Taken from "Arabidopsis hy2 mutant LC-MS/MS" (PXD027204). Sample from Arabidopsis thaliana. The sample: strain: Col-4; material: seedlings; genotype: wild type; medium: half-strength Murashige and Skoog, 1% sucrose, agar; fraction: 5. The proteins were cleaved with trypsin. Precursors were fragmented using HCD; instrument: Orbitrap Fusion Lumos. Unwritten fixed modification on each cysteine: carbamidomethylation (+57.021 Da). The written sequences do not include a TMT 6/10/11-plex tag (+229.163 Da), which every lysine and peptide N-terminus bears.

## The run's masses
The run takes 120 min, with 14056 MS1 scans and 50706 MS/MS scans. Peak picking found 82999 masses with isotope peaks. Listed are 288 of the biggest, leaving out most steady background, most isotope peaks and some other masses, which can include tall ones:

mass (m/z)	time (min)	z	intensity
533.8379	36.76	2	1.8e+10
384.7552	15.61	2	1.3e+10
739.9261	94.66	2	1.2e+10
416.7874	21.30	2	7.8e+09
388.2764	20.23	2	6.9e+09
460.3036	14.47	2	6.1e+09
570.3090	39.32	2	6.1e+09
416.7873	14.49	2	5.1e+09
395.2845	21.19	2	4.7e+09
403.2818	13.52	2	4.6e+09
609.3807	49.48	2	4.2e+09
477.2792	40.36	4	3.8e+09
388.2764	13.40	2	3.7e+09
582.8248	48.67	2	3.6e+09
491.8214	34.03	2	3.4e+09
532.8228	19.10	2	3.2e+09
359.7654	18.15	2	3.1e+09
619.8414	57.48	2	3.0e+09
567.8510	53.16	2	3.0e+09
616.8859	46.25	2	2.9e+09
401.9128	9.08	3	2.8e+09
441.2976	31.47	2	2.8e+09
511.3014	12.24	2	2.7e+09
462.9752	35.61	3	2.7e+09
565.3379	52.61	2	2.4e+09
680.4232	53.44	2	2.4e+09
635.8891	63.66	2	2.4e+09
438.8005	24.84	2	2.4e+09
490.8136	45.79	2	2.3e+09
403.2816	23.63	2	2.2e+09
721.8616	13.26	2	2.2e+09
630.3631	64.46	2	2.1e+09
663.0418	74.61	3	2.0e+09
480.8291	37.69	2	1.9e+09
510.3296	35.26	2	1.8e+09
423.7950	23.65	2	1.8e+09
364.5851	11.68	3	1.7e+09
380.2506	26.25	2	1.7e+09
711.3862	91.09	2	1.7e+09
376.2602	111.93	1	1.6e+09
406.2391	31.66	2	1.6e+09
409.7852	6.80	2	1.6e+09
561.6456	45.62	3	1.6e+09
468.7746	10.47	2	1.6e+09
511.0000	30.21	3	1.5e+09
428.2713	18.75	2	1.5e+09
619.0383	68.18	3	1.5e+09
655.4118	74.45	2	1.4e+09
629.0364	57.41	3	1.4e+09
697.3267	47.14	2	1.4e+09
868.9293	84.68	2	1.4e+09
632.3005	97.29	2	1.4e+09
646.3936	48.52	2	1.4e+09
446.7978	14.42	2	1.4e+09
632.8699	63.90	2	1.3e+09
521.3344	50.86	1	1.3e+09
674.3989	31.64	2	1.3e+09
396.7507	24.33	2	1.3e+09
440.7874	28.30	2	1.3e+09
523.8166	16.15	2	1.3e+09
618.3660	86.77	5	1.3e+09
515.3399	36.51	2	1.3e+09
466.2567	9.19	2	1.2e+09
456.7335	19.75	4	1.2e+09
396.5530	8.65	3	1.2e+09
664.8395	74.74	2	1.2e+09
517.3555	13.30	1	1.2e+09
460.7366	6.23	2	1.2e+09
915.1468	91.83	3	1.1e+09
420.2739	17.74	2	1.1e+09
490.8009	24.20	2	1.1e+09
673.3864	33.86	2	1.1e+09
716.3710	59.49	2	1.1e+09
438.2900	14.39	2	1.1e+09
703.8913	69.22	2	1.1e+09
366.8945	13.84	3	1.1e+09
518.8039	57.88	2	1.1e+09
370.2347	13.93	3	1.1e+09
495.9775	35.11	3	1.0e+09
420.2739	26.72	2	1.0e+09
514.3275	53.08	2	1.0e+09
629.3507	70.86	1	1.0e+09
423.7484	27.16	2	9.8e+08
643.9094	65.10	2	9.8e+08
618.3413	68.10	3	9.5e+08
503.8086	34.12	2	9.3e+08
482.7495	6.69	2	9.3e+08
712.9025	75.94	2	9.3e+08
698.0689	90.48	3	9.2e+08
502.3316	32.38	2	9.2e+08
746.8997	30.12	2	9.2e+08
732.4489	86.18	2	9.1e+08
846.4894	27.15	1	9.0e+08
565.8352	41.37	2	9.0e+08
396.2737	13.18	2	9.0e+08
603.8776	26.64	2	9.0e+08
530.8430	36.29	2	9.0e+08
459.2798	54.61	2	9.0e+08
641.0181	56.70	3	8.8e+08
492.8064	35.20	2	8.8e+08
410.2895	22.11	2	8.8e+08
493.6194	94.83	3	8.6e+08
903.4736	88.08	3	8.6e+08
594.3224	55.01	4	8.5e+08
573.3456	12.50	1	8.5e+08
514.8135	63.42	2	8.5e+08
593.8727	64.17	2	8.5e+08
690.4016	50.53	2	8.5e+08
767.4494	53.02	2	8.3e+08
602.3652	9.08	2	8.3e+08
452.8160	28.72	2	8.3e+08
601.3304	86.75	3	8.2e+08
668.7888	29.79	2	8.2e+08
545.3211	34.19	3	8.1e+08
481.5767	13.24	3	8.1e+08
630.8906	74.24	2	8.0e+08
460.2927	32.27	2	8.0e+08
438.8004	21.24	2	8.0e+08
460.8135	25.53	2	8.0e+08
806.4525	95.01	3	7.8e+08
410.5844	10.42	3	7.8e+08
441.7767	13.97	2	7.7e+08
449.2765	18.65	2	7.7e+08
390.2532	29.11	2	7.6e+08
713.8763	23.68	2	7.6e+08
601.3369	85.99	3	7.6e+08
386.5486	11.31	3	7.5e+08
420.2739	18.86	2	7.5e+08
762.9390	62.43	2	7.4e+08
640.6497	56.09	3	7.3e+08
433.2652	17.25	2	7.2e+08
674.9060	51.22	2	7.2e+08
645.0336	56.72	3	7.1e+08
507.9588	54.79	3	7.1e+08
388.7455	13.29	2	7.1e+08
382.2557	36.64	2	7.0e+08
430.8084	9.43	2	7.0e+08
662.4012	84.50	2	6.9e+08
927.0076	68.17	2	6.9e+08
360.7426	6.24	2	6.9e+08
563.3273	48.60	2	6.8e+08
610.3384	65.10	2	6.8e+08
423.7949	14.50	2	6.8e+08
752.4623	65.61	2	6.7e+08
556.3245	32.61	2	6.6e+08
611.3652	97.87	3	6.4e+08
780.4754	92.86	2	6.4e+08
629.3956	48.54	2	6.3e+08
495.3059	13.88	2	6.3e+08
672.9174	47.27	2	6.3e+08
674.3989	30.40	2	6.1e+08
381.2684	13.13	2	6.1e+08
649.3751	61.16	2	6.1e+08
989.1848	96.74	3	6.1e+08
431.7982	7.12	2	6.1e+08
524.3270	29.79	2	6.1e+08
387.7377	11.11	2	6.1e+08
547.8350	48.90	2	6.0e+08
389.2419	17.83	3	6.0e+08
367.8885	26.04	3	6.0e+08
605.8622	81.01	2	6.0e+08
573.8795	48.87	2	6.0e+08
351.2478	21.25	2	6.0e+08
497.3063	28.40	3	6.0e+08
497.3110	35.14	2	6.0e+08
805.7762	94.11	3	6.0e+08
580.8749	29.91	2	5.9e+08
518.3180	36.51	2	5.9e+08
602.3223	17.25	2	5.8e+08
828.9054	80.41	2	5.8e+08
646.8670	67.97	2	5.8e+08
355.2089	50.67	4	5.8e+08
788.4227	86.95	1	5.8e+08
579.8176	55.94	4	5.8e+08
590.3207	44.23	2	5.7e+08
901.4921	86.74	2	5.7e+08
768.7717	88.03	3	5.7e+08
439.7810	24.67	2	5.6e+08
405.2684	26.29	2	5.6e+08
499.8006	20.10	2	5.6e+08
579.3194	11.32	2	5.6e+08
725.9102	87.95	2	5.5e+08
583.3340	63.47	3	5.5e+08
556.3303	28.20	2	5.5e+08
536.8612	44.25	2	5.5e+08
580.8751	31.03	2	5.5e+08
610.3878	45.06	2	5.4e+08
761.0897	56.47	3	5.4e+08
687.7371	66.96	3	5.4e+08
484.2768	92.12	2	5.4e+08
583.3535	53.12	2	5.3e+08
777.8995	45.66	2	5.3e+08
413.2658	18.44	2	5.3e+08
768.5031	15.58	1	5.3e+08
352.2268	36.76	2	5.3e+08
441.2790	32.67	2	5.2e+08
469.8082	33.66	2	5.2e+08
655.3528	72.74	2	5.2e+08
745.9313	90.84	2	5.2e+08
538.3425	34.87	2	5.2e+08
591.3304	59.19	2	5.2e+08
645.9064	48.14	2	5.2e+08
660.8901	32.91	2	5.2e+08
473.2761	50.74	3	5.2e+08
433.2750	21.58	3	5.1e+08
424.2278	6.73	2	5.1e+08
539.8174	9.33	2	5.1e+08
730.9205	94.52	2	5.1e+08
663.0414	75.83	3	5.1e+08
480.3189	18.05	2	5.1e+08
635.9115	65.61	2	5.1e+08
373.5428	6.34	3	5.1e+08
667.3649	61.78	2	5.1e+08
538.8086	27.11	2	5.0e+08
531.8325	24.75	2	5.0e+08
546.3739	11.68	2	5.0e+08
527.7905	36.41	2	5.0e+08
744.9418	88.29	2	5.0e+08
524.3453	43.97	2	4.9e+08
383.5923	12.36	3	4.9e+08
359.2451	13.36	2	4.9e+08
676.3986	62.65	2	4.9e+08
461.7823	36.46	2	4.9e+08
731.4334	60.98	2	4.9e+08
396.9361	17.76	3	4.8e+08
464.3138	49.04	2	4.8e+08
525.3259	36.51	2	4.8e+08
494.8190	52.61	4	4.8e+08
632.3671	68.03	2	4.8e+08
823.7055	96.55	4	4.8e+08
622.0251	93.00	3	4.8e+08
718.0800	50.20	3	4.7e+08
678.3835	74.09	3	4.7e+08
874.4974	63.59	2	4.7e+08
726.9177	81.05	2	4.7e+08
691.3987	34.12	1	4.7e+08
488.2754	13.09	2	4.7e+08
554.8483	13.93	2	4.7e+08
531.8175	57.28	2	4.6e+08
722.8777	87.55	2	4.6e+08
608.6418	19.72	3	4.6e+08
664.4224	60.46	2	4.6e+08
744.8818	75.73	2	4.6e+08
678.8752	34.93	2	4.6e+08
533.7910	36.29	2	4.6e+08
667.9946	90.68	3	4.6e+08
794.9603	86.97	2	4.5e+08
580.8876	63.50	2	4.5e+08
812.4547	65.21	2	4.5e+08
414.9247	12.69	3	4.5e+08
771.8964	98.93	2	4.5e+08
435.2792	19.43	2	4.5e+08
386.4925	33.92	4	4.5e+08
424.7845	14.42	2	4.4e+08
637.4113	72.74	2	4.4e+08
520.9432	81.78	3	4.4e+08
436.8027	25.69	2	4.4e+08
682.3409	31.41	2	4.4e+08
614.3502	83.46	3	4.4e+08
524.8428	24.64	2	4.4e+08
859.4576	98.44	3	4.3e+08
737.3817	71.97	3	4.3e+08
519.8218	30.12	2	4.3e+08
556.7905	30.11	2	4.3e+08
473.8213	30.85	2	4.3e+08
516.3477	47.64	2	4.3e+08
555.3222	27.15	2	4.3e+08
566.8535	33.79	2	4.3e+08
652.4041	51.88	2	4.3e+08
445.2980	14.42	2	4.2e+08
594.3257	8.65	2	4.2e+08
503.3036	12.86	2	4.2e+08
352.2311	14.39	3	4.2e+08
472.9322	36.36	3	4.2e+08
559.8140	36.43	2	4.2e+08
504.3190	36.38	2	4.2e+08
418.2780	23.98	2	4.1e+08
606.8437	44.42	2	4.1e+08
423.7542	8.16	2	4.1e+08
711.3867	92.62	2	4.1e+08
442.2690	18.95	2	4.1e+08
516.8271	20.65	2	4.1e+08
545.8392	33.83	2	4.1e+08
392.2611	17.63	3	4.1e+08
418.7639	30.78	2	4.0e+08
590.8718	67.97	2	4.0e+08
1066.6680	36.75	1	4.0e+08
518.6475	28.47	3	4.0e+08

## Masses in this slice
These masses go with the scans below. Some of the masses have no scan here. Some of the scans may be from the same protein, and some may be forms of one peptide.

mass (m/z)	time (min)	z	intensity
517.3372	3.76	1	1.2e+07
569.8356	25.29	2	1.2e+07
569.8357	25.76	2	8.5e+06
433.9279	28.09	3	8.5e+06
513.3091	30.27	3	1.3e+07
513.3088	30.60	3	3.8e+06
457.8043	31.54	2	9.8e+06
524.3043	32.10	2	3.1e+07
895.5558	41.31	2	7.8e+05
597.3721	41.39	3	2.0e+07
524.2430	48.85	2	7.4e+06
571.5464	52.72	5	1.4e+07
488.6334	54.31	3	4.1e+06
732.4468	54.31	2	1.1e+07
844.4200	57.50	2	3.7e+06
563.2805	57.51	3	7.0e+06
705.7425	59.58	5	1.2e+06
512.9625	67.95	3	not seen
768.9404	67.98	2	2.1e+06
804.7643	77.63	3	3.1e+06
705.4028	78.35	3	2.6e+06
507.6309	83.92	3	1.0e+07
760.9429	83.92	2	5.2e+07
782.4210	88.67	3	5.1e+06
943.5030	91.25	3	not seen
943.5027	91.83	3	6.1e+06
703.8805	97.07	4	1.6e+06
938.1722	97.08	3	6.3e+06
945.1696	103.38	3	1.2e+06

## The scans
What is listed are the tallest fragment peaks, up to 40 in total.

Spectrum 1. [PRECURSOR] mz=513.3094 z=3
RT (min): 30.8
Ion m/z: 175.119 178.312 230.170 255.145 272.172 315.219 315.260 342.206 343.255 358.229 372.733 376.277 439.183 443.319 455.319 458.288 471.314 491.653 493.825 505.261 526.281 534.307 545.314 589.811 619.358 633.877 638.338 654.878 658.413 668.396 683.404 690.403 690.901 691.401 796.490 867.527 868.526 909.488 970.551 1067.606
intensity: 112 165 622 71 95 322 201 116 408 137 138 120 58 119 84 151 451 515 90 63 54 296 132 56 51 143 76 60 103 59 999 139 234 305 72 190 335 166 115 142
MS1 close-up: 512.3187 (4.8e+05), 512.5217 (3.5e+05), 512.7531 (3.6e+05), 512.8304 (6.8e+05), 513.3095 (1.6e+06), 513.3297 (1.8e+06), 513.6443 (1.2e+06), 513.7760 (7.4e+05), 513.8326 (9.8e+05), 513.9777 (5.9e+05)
Potential peptides:
#1 AGLPPEDKPR [high, 99%]
From: Peptidyl-prolyl cis-trans isomerase FKBP16-3, chloroplastic (FKBP16-3, O22870)
Fragment matches: {"175.12": "y1", "230.17": "intact tag", "255.15": "y2-17", "272.17": "y2", "315.22": "y3^2", "358.23": "b2", "372.73": "y4^2", "439.18": "int PPED", "443.32": "a3", "471.31": "b3", "534.31": "y7^2", "619.36": "y9^2", "633.88": "b8^2", "909.49": "b7", "970.55": "y6", "1067.61": "y7"}

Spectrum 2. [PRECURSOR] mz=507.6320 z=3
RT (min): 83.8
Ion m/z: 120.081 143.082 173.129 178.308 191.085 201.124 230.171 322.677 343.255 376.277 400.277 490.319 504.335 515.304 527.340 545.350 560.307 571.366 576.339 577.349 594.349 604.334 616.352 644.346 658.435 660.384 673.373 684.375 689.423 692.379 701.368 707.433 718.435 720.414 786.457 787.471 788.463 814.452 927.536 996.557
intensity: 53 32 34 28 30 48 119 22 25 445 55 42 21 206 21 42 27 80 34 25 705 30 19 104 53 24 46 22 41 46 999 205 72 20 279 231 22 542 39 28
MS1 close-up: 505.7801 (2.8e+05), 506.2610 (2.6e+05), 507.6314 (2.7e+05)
Potential peptides:
#1 GLDEGILSMK [high, 99%]
From: Peptidyl-prolyl cis-trans isomerase FKBP16-3, chloroplastic (FKBP16-3, O22870)
Fragment matches: {"173.13": "int LS-28", "201.12": "int LS", "230.17": "intact tag", "376.28": "y1", "400.28": "b2", "515.30": "b3", "576.34": "y3-18", "594.35": "y3", "616.35": "a4", "644.35": "b4", "673.37": "a5", "689.42": "y4-18", "701.37": "b5", "707.43": "y4", "786.46": "a6", "814.45": "b6", "927.54": "b7", "996.56": "b8-18"}

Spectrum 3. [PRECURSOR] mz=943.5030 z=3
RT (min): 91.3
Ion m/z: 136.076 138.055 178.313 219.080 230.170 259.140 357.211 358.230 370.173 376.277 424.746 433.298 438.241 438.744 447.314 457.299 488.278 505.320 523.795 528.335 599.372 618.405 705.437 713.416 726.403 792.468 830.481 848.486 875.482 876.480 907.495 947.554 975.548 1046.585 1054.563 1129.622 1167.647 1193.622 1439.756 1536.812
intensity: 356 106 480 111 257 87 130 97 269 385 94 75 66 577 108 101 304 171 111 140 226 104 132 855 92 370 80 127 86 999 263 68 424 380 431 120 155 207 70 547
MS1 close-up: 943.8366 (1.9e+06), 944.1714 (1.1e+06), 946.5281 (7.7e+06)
Potential peptides:
#1 QVAANYVAM(ox)VPSGQIFDSSLEK [high, 99%]
From: Peptidyl-prolyl cis-trans isomerase FKBP16-3, chloroplastic (FKBP16-3, O22870)
Fragment matches: {"136.08": "imm(Y)", "219.08": "int AM(ox)", "230.17": "intact tag", "358.23": "b1", "370.17": "int PSGQ", "376.28": "y1", "457.30": "b2", "505.32": "y2", "528.34": "b3", "599.37": "b4", "618.41": "y3", "705.44": "y4", "713.42": "b5", "792.47": "y5", "848.49": "a6", "876.48": "b6", "907.50": "y6", "947.55": "a7", "975.55": "b7", "1046.59": "b8", "1054.56": "y7", "1129.62": "b9-64", "1167.65": "y8", "1193.62": "b9", "1439.76": "y11", "1536.81": "y12"}

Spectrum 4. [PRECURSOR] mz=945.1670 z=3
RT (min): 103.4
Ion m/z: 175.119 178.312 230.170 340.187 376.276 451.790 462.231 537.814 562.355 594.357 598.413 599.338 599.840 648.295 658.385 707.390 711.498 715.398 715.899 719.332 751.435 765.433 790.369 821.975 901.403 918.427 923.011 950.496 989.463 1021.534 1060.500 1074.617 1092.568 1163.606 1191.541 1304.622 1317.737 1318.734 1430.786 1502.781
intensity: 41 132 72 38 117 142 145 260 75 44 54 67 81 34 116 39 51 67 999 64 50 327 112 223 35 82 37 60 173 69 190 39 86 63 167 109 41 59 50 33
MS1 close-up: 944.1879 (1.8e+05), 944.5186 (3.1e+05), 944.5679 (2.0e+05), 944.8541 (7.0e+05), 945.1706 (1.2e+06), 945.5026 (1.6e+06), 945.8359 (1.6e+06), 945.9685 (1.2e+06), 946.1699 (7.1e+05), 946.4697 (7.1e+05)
Potential peptides:
#1 KISDGDLQDVLMAAQAAADSAER [high, 99%]
From: Regulator of Vps4 activity in the MVB pathway protein (ISTL1, F4HUX0)
Fragment matches: {"175.12": "y1", "230.17": "intact tag", "451.79": "b4^2", "462.23": "y4", "537.81": "b6^2", "594.36": "b7^2", "648.30": "y6", "658.39": "b8^2", "707.39": "b9-17^2", "715.90": "b9^2", "719.33": "y7", "765.43": "b10^2", "790.37": "y8", "821.98": "b11^2", "901.40": "y9-17", "918.43": "y9", "923.01": "b13^2", "989.46": "y10", "1060.50": "y11", "1074.62": "b6", "1191.54": "y12", "1304.62": "y13", "1430.79": "b9"}

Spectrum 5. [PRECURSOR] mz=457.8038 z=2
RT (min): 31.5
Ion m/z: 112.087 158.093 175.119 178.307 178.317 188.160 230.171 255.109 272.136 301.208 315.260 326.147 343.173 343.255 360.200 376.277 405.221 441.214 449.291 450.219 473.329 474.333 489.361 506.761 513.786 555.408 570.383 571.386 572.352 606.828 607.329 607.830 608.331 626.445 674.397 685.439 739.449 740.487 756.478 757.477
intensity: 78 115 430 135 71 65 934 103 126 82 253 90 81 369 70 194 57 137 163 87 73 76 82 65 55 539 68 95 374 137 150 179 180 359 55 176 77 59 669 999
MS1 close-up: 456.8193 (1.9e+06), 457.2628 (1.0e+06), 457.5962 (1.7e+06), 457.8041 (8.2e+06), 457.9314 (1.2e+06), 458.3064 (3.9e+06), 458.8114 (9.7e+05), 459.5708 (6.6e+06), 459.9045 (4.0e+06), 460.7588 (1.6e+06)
Potential peptides: unidentified

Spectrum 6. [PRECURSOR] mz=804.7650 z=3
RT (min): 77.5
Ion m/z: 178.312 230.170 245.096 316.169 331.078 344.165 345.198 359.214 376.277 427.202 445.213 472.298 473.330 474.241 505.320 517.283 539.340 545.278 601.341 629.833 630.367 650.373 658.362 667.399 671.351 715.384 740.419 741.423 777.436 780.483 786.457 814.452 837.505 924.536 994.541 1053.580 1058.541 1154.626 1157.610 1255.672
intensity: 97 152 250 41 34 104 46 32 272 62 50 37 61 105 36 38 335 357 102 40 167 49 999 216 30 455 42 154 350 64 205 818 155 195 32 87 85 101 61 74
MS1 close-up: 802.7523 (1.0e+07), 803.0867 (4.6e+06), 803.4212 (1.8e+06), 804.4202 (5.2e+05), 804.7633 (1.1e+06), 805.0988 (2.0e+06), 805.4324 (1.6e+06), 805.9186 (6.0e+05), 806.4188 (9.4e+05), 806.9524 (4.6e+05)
Potential peptides:
#1 ELENVPM(ox)VTTESGLQYK [high, 99%]
From: Peptidyl-prolyl cis-trans isomerase FKBP16-3, chloroplastic (FKBP16-3, O22870)
Fragment matches: {"230.17": "intact tag", "245.10": "int PM(ox)", "344.17": "int VPM(ox)", "359.21": "b1", "376.28": "y1", "445.21": "int PM(ox)VT", "472.30": "b2", "539.34": "y2", "601.34": "b3", "650.37": "y3-17", "667.40": "y3", "715.38": "b4", "780.48": "y4", "786.46": "a5", "814.45": "b5", "837.51": "y5", "924.54": "y6", "994.54": "b7-64", "1053.58": "y7", "1058.54": "b7", "1154.63": "y8", "1157.61": "b8", "1255.67": "y9"}

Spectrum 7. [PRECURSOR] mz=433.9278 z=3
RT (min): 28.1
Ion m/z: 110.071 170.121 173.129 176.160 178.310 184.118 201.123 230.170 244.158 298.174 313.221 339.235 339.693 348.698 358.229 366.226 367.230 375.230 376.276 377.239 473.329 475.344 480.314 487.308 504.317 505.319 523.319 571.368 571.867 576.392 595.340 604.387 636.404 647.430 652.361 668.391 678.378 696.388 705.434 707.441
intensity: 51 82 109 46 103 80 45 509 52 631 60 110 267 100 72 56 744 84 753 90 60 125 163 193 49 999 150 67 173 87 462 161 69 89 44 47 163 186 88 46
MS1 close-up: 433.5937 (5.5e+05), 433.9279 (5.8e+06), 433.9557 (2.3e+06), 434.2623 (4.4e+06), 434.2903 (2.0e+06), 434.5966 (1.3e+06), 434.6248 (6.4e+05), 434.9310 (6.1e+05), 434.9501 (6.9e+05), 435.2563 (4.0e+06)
Potential peptides:
#1 HLDTVEK [high, 99%]
From: FIP1[V]-like protein (FIPS5, F4KDH9)
Fragment matches: {"110.07": "imm(H)", "173.13": "int TV-28", "184.12": "b1^2", "201.12": "int TV", "230.17": "intact tag", "244.16": "y2-18^2", "298.17": "b3^2", "339.24": "a1", "339.69": "b4-18^2", "348.70": "b4^2", "367.23": "b1", "376.28": "y1", "480.31": "b2", "487.31": "y2-18", "505.32": "y2", "595.34": "b3", "604.39": "y3", "668.39": "a4", "678.38": "b4-18", "696.39": "b4", "705.43": "y4"}

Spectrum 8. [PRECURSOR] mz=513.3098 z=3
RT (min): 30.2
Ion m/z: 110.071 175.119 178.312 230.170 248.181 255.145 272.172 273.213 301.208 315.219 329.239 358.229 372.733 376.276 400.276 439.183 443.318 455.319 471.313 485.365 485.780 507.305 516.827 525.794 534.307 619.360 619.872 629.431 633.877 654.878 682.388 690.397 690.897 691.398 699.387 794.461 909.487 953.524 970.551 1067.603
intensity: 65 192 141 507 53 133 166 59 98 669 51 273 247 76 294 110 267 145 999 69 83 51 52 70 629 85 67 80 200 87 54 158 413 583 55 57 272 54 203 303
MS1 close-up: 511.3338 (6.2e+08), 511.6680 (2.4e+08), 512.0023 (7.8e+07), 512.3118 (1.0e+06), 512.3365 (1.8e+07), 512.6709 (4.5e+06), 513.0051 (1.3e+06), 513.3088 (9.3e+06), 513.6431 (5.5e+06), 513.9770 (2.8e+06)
The same precursor as scan 1. The peaks in common include that scan's y1, y2, y3^2, y4^2, y6, y7, y7^2 and y9^2.
Potential peptides:
#1 AGLPPEDKPR [high, 99%]
From: Peptidyl-prolyl cis-trans isomerase FKBP16-3, chloroplastic (FKBP16-3, O22870)
Fragment matches: {"175.12": "y1", "230.17": "intact tag", "255.15": "y2-17", "272.17": "y2", "273.21": "a1", "301.21": "b1", "315.22": "y3^2", "358.23": "b2", "372.73": "y4^2", "439.18": "int PPED", "443.32": "a3", "455.32": "int KP", "471.31": "b3", "485.78": "y6^2", "507.31": "precursor-18^3", "525.79": "y7-17^2", "534.31": "y7^2", "619.36": "y9^2", "629.43": "y3", "633.88": "b8^2", "699.39": "int PEDK", "794.46": "b6", "909.49": "b7", "953.52": "y6-17", "970.55": "y6", "1067.60": "y7"}

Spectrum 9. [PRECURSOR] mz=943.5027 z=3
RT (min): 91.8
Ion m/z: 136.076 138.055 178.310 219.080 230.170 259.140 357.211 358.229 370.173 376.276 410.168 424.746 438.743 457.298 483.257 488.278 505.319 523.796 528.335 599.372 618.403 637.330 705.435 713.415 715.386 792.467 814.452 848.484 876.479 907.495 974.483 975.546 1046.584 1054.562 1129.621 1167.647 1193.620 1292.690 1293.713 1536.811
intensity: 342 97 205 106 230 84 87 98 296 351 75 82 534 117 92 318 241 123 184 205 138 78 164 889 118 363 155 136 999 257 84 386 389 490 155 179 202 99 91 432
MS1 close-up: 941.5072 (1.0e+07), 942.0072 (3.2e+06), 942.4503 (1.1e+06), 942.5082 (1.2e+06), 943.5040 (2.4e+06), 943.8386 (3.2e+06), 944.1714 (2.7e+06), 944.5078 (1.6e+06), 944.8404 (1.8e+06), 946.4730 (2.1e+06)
Same precursor as scan 3. Recurring here: that scan's y2, y3, y4, y5, y6, y7, y8 and y12.
Potential peptides:
#1 QVAANYVAM(ox)VPSGQIFDSSLEK [high, 99%]
From: Peptidyl-prolyl cis-trans isomerase FKBP16-3, chloroplastic (FKBP16-3, O22870)
Fragment matches: {"136.08": "imm(Y)", "219.08": "int AM(ox)", "230.17": "intact tag", "358.23": "b1", "370.17": "int PSGQ", "376.28": "y1", "457.30": "b2", "483.26": "int PSGQI", "505.32": "y2", "528.34": "b3", "599.37": "b4", "618.40": "y3", "705.44": "y4", "713.42": "b5", "792.47": "y5", "848.48": "a6", "876.48": "b6", "907.50": "y6", "975.55": "b7", "1046.58": "b8", "1054.56": "y7", "1129.62": "b9-64", "1167.65": "y8", "1193.62": "b9", "1292.69": "b10", "1536.81": "y12"}

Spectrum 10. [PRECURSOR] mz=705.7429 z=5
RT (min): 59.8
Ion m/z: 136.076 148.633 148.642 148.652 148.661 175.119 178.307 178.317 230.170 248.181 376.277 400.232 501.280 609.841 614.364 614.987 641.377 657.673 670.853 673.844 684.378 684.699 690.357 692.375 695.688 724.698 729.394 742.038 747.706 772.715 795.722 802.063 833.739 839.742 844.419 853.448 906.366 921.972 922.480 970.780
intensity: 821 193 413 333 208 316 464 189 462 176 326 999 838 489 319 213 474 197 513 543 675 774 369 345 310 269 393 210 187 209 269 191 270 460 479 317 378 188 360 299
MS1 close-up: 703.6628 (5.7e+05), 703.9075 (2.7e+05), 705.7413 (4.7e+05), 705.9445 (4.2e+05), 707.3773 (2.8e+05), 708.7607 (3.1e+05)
Potential peptides:
#1 FHSMEKPQFDHQNSSGSNYDDLTPQR picked at isotope +1 [high, 98%]
From: Regulator of Vps4 activity in the MVB pathway protein (ISTL1, F4HUX0)
Fragment matches: {"136.08": "imm(Y)", "175.12": "y1", "230.17": "intact tag", "400.23": "y3", "501.28": "y4", "609.84": "b6^2", "614.36": "y5", "614.99": "b11^3", "657.67": "b12^3", "695.69": "b13^3", "724.70": "b14^3", "729.39": "y6", "772.72": "b16^3", "839.74": "b18^3", "844.42": "y7", "853.45": "b10^2", "921.97": "b11^2", "922.48": "b11^2 13C", "970.78": "b21^3"}

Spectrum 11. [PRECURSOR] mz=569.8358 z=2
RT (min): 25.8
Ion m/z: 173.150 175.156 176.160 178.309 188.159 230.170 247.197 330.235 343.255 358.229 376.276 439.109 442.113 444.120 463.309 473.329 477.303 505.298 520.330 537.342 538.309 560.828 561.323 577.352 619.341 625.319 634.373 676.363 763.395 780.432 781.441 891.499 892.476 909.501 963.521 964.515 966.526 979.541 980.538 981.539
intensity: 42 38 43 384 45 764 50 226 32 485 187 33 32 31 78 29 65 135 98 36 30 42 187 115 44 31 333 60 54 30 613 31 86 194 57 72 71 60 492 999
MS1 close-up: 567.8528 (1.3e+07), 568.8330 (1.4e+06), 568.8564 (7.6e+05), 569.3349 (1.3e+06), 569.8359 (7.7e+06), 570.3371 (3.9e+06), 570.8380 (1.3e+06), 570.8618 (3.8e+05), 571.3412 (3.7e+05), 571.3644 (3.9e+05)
Potential peptides:
#1 QFGGGSK [high, 99%]
From: Regulator of Vps4 activity in the MVB pathway protein (ISTL1, F4HUX0)
Fragment matches: {"230.17": "intact tag", "330.24": "a1", "358.23": "b1", "376.28": "y1", "463.31": "y2", "477.30": "a2", "505.30": "b2", "520.33": "y3", "560.83": "precursor-18^2", "561.32": "precursor-17^2", "577.35": "y4", "619.34": "b4", "634.37": "y5", "676.36": "b5", "763.40": "b6", "781.44": "y6"}

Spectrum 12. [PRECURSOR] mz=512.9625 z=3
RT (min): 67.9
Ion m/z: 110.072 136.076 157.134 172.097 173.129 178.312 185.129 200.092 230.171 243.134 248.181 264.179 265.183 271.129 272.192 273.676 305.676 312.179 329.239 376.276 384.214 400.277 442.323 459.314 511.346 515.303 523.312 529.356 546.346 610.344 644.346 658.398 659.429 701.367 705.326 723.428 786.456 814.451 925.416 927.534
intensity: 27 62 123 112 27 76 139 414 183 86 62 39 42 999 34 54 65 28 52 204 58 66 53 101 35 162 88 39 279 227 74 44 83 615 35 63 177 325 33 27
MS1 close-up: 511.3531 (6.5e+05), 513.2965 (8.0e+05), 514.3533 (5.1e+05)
Against scan 2, this peptide measures about 15.99 Da heavier. The peaks in common include that scan's b2, b3, b4, b5, b6, b7 and y1. Moved by the same mass: that scan's y3 to 610.34, y4 to 723.43.
Potential peptides:
#1 GLDEGILSM(ox)K [high, 99%]
From: Peptidyl-prolyl cis-trans isomerase FKBP16-3, chloroplastic (FKBP16-3, O22870)
Fragment matches: {"230.17": "intact tag", "273.68": "y3-64^2", "305.68": "y3^2", "376.28": "y1", "400.28": "b2", "459.31": "y2-64", "515.30": "b3", "523.31": "y2", "546.35": "y3-64", "610.34": "y3", "644.35": "b4", "659.43": "y4-64", "701.37": "b5", "723.43": "y4", "786.46": "a6", "814.45": "b6", "927.53": "b7"}

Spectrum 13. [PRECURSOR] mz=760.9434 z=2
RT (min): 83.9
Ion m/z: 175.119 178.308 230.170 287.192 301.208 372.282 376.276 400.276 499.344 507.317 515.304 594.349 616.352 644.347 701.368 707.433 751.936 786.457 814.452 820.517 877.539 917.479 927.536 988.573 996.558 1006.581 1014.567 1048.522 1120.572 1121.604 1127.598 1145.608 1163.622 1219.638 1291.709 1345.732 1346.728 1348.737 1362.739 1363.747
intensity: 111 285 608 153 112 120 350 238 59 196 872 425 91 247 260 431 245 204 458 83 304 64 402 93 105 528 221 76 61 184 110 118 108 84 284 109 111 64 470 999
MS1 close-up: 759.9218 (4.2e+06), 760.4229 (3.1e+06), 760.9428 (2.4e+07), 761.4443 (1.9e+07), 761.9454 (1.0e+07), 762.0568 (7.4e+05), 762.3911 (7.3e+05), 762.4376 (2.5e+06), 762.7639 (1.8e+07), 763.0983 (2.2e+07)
Same neutral mass as scan 2, in a different charge state and at about the same time. The peaks in common include that scan's b3, b4, b5, b6, b7, y1, y3 and y4.
Potential peptides:
#1 GLDEGILSMK [high, 99%]
From: Peptidyl-prolyl cis-trans isomerase FKBP16-3, chloroplastic (FKBP16-3, O22870)
Fragment matches: {"230.17": "intact tag", "287.19": "b1", "372.28": "a2", "376.28": "y1", "400.28": "b2", "507.32": "y2", "515.30": "b3", "594.35": "y3", "616.35": "a4", "644.35": "b4", "701.37": "b5", "707.43": "y4", "751.94": "precursor-18^2", "786.46": "a6", "814.45": "b6", "820.52": "y5", "877.54": "y6", "927.54": "b7", "988.57": "y7-18", "996.56": "b8-18", "1006.58": "y7", "1014.57": "b8", "1121.60": "y8", "1127.60": "b9-18", "1145.61": "b9"}

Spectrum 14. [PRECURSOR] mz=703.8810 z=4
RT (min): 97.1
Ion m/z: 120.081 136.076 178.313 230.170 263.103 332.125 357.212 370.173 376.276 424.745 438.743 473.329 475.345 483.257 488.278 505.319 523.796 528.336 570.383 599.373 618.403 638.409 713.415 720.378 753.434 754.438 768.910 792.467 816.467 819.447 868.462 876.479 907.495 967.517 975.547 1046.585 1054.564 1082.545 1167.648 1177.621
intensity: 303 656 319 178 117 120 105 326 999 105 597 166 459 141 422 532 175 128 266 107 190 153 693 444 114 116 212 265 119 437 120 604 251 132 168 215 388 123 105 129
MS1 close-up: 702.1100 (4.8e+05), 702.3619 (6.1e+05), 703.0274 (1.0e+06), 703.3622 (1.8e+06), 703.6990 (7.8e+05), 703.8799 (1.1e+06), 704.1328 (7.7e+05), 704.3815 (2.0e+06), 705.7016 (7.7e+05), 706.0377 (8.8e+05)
Against scan 9, this peptide measures about 15.99 Da lighter. The peaks in common include scan 9's b8, y1, y2, y3, y5, y6, y7 and y8. Shifted by that mass: that scan's b9 to 1177.62.
Potential peptides:
#1 QVAANYVAMVPSGQIFDSSLEK [high, 99%]
From: Peptidyl-prolyl cis-trans isomerase FKBP16-3, chloroplastic (FKBP16-3, O22870)
Fragment matches: {"120.08": "imm(F)", "136.08": "imm(Y)", "230.17": "intact tag", "263.10": "int FD", "370.17": "int PSGQ", "376.28": "y1", "483.26": "int PSGQI", "505.32": "y2", "528.34": "b3", "599.37": "b4", "618.40": "y3", "713.42": "b5", "720.38": "y11^2", "768.91": "y12^2", "792.47": "y5", "876.48": "b6", "907.50": "y6", "975.55": "b7", "1046.59": "b8", "1054.56": "y7", "1167.65": "y8", "1177.62": "b9"}

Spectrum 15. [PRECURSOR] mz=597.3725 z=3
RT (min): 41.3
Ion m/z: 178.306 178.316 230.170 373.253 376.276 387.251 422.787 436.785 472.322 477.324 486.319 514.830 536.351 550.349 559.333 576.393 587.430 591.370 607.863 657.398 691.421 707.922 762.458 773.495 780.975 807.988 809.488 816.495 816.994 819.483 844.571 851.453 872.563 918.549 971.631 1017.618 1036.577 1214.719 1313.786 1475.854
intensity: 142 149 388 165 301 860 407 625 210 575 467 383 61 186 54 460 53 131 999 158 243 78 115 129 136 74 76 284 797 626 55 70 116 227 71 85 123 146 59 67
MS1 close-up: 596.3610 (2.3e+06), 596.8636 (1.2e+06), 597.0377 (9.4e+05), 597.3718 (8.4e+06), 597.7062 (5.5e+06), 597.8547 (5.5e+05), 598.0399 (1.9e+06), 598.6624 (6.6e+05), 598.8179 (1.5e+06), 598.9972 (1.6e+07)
Potential peptides:
#1 KGEVVGADVTK [high, 99%]
From: Thioredoxin O1, mitochondrial (At2g35010, O64764)
Fragment matches: {"230.17": "intact tag", "376.28": "y1", "387.25": "b3^2", "436.79": "b4^2", "477.32": "y2", "486.32": "b5^2", "514.83": "b6^2", "550.35": "b7^2", "576.39": "y3", "587.43": "b1", "591.37": "precursor-18^3", "607.86": "b8^2", "657.40": "b9^2", "691.42": "y4", "707.92": "b10^2", "762.46": "y5", "773.50": "b3", "819.48": "y6", "844.57": "a4", "872.56": "b4", "918.55": "y7", "971.63": "b5", "1017.62": "y8", "1214.72": "b8", "1313.79": "b9"}

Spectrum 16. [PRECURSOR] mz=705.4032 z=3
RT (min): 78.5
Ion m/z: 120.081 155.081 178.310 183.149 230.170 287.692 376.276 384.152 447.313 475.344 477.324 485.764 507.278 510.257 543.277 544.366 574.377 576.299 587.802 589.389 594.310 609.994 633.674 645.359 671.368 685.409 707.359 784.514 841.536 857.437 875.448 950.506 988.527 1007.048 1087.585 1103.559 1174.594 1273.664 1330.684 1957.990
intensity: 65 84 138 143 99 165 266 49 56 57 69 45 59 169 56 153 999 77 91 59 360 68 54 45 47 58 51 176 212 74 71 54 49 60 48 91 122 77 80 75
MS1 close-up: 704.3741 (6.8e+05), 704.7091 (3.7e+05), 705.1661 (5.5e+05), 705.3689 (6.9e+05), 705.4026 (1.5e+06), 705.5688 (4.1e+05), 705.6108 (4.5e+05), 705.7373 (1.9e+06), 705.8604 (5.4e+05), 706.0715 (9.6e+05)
Potential peptides:
#1 NYSPPSIDAVGPIPTK [high, 99%]
From: Regulator of Vps4 activity in the MVB pathway protein (ISTL1, F4HUX0)
Fragment matches: {"155.08": "int GP", "230.17": "intact tag", "287.69": "y3^2", "376.28": "y1", "477.32": "y2", "507.28": "b2", "510.26": "int PPSID", "574.38": "y3", "576.30": "b3-18", "594.31": "b3", "784.51": "y5", "841.54": "y6", "857.44": "b6-18", "875.45": "b6", "988.53": "b7", "1103.56": "b8", "1174.59": "b9", "1273.66": "b10", "1330.68": "b11"}

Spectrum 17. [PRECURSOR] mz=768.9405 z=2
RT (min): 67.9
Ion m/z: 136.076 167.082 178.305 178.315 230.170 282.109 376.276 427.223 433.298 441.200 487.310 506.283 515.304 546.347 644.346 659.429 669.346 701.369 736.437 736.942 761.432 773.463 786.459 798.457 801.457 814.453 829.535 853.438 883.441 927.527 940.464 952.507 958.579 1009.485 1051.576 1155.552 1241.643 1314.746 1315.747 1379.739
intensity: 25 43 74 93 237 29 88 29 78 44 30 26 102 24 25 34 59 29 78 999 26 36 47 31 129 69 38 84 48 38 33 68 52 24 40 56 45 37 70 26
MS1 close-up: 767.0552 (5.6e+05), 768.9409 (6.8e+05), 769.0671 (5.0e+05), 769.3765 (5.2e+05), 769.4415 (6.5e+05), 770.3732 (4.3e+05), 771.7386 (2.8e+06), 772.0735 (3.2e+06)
The same neutral mass as scan 12, at another charge and at about the same time. Recurring here: that scan's b3, b4, b5, b6 and y1.
Potential peptides:
#1 GLDEGILSM(ox)K [fairly high, 90%]
From: Peptidyl-prolyl cis-trans isomerase FKBP16-3, chloroplastic (FKBP16-3, O22870)
Fragment matches: {"230.17": "intact tag", "376.28": "y1", "487.31": "a3", "506.28": "y2-17", "515.30": "b3", "546.35": "y3-64", "644.35": "b4", "659.43": "y4-64", "701.37": "b5", "736.94": "precursor-64^2", "786.46": "a6", "814.45": "b6", "829.54": "y6-64", "958.58": "y7-64"}

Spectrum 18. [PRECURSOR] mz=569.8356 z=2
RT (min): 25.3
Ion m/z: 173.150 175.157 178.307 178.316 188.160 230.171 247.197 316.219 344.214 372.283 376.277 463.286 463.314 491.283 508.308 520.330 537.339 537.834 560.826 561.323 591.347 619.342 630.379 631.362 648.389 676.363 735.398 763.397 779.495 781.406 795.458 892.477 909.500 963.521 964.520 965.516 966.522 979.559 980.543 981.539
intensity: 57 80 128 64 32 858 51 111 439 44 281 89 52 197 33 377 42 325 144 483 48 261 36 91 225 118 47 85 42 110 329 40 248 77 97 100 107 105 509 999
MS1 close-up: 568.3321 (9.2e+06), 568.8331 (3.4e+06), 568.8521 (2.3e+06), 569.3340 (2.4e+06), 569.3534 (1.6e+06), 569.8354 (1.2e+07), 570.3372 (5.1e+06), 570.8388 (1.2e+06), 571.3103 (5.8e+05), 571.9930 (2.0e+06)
The same precursor as scan 11. Shared peaks include that scan's b4, b5, b6, y1, y2 and y3.
Potential peptides:
#1 QFGGGSK [medium, 70%]
From: Regulator of Vps4 activity in the MVB pathway protein (ISTL1, F4HUX0), if the peptide is right
Fragment matches: {"230.17": "intact tag", "376.28": "y1", "463.31": "y2", "520.33": "y3", "560.83": "precursor-18^2", "561.32": "precursor-17^2", "591.35": "a4", "619.34": "b4", "676.36": "b5", "735.40": "a6", "763.40": "b6"}

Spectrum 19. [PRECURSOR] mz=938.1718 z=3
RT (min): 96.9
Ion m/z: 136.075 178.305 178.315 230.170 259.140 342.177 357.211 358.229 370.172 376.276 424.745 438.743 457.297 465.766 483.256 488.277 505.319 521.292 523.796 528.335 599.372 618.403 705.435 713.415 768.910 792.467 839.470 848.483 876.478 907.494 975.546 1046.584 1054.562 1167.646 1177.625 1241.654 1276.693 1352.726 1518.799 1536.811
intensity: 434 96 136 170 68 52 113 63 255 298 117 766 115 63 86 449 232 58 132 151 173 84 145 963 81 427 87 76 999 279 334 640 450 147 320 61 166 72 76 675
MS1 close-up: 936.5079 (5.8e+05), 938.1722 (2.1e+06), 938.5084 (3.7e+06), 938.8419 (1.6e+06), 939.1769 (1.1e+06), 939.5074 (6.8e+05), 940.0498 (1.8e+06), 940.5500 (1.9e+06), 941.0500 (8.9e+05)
The same neutral mass as scan 14, at another charge and at about the same time. Shared peaks include scan 14's y1, y2, y3, y5, y6, y7, y8 and y12^2.
Potential peptides:
#1 QVAANYVAMVPSGQIFDSSLEK [high, 99%]
From: Peptidyl-prolyl cis-trans isomerase FKBP16-3, chloroplastic (FKBP16-3, O22870)
Fragment matches: {"136.08": "imm(Y)", "230.17": "intact tag", "358.23": "b1", "370.17": "int PSGQ", "376.28": "y1", "457.30": "b2", "483.26": "int PSGQI", "505.32": "y2", "528.34": "b3", "599.37": "b4", "618.40": "y3", "705.44": "y4", "713.42": "b5", "768.91": "y12^2", "792.47": "y5", "848.48": "a6", "876.48": "b6", "907.49": "y6", "975.55": "b7", "1046.58": "b8", "1054.56": "y7", "1167.65": "y8", "1177.63": "b9", "1276.69": "b10", "1352.73": "y10", "1518.80": "y12-18", "1536.81": "y12"}

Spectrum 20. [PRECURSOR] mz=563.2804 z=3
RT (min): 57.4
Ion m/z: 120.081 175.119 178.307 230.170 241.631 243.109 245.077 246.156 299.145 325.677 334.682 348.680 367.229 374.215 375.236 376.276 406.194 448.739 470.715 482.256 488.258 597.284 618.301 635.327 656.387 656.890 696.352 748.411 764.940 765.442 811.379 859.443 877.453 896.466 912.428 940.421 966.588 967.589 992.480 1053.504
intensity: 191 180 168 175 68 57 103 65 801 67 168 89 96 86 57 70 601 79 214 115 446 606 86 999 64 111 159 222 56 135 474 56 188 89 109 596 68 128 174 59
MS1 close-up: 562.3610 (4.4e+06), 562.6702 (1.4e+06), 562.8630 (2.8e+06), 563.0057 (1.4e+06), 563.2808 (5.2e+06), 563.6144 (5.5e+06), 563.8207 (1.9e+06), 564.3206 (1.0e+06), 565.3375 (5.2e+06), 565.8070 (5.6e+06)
Potential peptides:
#1 HDDVDEIFNQAR [high, 99%]
From: Plant UBX domain-containing protein 3 (PUX3, Q9SUG6)
Fragment matches: {"120.08": "imm(F)", "175.12": "y1", "230.17": "intact tag", "241.63": "b2^2", "243.11": "int NQ", "245.08": "int DE", "246.16": "y2", "299.15": "b3^2", "348.68": "b4^2", "367.23": "b1", "374.22": "y3", "406.19": "b5^2", "470.72": "b6^2", "482.26": "b2", "488.26": "y4", "597.28": "b3", "618.30": "y5-17", "635.33": "y5", "696.35": "b4", "748.41": "y6", "811.38": "b5", "859.44": "y7-18", "877.45": "y7", "912.43": "a6", "940.42": "b6", "992.48": "y8", "1053.50": "b7"}

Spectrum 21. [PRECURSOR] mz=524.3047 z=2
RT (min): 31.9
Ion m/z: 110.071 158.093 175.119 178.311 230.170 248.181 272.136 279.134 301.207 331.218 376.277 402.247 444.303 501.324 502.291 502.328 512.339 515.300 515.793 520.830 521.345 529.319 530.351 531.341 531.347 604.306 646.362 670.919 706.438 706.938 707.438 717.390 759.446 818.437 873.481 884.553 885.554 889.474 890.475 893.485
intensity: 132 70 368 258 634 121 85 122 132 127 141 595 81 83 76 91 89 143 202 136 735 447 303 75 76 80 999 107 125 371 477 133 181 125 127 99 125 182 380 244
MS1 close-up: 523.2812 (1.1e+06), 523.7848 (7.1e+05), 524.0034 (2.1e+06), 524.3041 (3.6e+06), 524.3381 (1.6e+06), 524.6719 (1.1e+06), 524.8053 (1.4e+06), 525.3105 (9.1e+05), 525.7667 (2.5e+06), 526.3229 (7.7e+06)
Potential peptides:
#1 TLSDLNR [high, 98%]
From: Plant UBX domain-containing protein 3 (PUX3, Q9SUG6) (or a close relative)
Fragment matches: {"158.09": "y1-17", "175.12": "y1", "230.17": "intact tag", "272.14": "y2-17", "331.22": "b1", "402.25": "y3", "444.30": "b2", "515.30": "precursor-18^2", "515.79": "precursor-17^2", "604.31": "y5", "646.36": "b4", "717.39": "y6", "759.45": "b5", "873.48": "b6"}

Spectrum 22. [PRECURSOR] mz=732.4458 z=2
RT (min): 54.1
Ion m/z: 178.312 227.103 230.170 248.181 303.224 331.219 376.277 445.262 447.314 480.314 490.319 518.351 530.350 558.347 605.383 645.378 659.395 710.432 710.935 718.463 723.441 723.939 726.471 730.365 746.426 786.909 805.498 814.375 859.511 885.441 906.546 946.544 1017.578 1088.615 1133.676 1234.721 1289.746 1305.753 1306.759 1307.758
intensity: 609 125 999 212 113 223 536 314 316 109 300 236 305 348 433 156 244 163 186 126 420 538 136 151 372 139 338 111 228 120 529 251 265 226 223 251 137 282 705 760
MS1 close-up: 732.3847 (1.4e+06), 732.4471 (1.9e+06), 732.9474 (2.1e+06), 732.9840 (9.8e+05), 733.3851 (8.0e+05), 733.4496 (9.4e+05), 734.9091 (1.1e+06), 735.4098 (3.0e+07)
Potential peptides:
#1 TNLTSLSAAK [high, 99%]
From: Regulator of Vps4 activity in the MVB pathway protein (ISTL1, F4HUX0)
Fragment matches: {"230.17": "intact tag", "303.22": "a1", "331.22": "b1", "376.28": "y1", "445.26": "b2", "447.31": "y2", "518.35": "y3", "530.35": "a3", "558.35": "b3", "605.38": "y4", "659.40": "b4", "718.46": "y5", "723.44": "precursor-18^2", "723.94": "precursor-17^2", "746.43": "b5", "805.50": "y6", "859.51": "b6", "906.55": "y7", "946.54": "b7", "1017.58": "b8", "1088.62": "b9", "1133.68": "y9"}

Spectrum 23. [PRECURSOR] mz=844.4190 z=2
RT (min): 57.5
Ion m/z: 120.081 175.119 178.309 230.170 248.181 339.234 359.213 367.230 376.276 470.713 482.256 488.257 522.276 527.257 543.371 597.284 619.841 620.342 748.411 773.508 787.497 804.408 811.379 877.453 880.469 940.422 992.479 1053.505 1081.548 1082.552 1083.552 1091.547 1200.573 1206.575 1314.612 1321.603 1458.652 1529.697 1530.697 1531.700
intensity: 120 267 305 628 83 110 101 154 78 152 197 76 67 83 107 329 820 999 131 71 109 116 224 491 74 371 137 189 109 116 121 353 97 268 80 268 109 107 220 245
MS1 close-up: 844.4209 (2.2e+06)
Same neutral mass as scan 20, in a different charge state and at about the same time. Recurring here: scan 20's b6, b6^2, b7, y1, y4, y6, y7 and y8.
Potential peptides:
#1 HDDVDEIFNQAR [high, 99%]
From: Plant UBX domain-containing protein 3 (PUX3, Q9SUG6)
Fragment matches: {"120.08": "imm(F)", "175.12": "y1", "230.17": "intact tag", "339.23": "a1", "367.23": "b1", "470.71": "b6^2", "482.26": "b2", "488.26": "y4", "527.26": "b7^2", "597.28": "b3", "748.41": "y6", "811.38": "b5", "877.45": "y7", "940.42": "b6", "992.48": "y8", "1053.51": "b7", "1091.55": "y9", "1200.57": "b8", "1206.58": "y10", "1314.61": "b9", "1321.60": "y11"}

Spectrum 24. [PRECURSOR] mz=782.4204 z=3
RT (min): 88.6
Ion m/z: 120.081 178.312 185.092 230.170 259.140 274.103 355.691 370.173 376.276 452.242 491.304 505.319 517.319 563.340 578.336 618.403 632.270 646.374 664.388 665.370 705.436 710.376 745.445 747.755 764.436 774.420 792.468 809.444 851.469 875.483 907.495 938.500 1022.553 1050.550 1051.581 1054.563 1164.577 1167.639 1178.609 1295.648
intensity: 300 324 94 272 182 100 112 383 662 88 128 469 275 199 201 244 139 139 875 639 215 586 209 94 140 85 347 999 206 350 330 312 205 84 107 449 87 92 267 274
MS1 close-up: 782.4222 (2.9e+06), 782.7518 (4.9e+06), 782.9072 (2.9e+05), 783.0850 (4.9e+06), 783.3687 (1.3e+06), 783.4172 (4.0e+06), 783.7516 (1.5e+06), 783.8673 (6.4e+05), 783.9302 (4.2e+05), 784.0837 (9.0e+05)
Against scan 9, this peptide measures about 483.25 Da lighter. Recurring here: that scan's y1, y2, y3, y4, y5, y6, y7 and y8. Shifted by that mass: scan 9's b8 to 563.34 (b3 here), b9 to 710.38 (b4 here), b10 to 809.44 (b5 here).
Potential peptides:
#1 YVAM(ox)VPSGQIFDSSLEK [high, 99%]
From: Peptidyl-prolyl cis-trans isomerase FKBP16-3, chloroplastic (FKBP16-3, O22870)
Fragment matches: {"120.08": "imm(F)", "185.09": "int PS", "230.17": "intact tag", "370.17": "int PSGQ", "376.28": "y1", "505.32": "y2", "563.34": "b3", "618.40": "y3", "646.37": "b4-64", "705.44": "y4", "710.38": "b4", "745.45": "b5-64", "792.47": "y5", "809.44": "b5", "907.50": "y6", "1022.55": "a8", "1050.55": "b8", "1054.56": "y7", "1167.64": "y8", "1178.61": "b9"}

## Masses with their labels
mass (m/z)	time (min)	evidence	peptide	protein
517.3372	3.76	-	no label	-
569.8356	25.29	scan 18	QFGGGSK (uncertain)	ISTL1, if the peptide is right
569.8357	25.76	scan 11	QFGGGSK	ISTL1
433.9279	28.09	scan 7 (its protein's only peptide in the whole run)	HLDTVEK	FIPS5 (rests on one peptide)
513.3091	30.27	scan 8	AGLPPEDKPR	FKBP16-3
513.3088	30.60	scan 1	AGLPPEDKPR	FKBP16-3
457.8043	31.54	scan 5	no label	-
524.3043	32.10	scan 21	TLSDLNR	PUX3 (or a close relative)
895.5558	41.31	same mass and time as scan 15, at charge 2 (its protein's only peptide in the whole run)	KGEVVGADVTK	At2g35010 (rests on one peptide)
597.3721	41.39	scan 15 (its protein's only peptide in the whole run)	KGEVVGADVTK	At2g35010 (rests on one peptide)
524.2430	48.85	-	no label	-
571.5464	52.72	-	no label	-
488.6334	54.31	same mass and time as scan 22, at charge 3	TNLTSLSAAK	ISTL1
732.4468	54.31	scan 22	TNLTSLSAAK	ISTL1
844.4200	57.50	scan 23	HDDVDEIFNQAR	PUX3
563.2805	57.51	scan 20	HDDVDEIFNQAR	PUX3
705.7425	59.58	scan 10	FHSMEKPQFDHQNSSGSNYDDLTPQR picked at isotope +1	ISTL1
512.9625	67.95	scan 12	GLDEGILSM(ox)K	FKBP16-3
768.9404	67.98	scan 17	GLDEGILSM(ox)K	FKBP16-3
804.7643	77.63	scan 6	ELENVPM(ox)VTTESGLQYK	FKBP16-3
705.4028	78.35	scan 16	NYSPPSIDAVGPIPTK	ISTL1
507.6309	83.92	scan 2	GLDEGILSMK	FKBP16-3
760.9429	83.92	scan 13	GLDEGILSMK	FKBP16-3
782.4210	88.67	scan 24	YVAM(ox)VPSGQIFDSSLEK	FKBP16-3
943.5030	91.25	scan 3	QVAANYVAM(ox)VPSGQIFDSSLEK	FKBP16-3
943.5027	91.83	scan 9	QVAANYVAM(ox)VPSGQIFDSSLEK	FKBP16-3
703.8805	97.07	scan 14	QVAANYVAMVPSGQIFDSSLEK	FKBP16-3
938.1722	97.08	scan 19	QVAANYVAMVPSGQIFDSSLEK	FKBP16-3
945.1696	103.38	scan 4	KISDGDLQDVLMAAQAAADSAER	ISTL1

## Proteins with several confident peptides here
- Scans 1, 2, 3, 6, 8, 9, 12, 13, 14, 17, 19 and 24: 5 peptides of Peptidyl-prolyl cis-trans isomerase FKBP16-3, chloroplastic (FKBP16-3, O22870). These scans cover residues 77-86, 95-111, 126-147 and 163-172 of its 223 residues.
- Scans 4, 10, 11, 16 and 22: 5 peptides of Regulator of Vps4 activity in the MVB pathway protein (ISTL1, F4HUX0). These scans cover residues 235-241, 252-261, 355-370, 381-403 and 512-537 of its 649 residues. Scan 18 may belong here too.
- Scans 20, 21 and 23: 2 peptides of Plant UBX domain-containing protein 3 (PUX3, Q9SUG6). These scans cover residues 21-27 and 63-74 of its 302 residues. 1 of the peptides could also come from a close relative.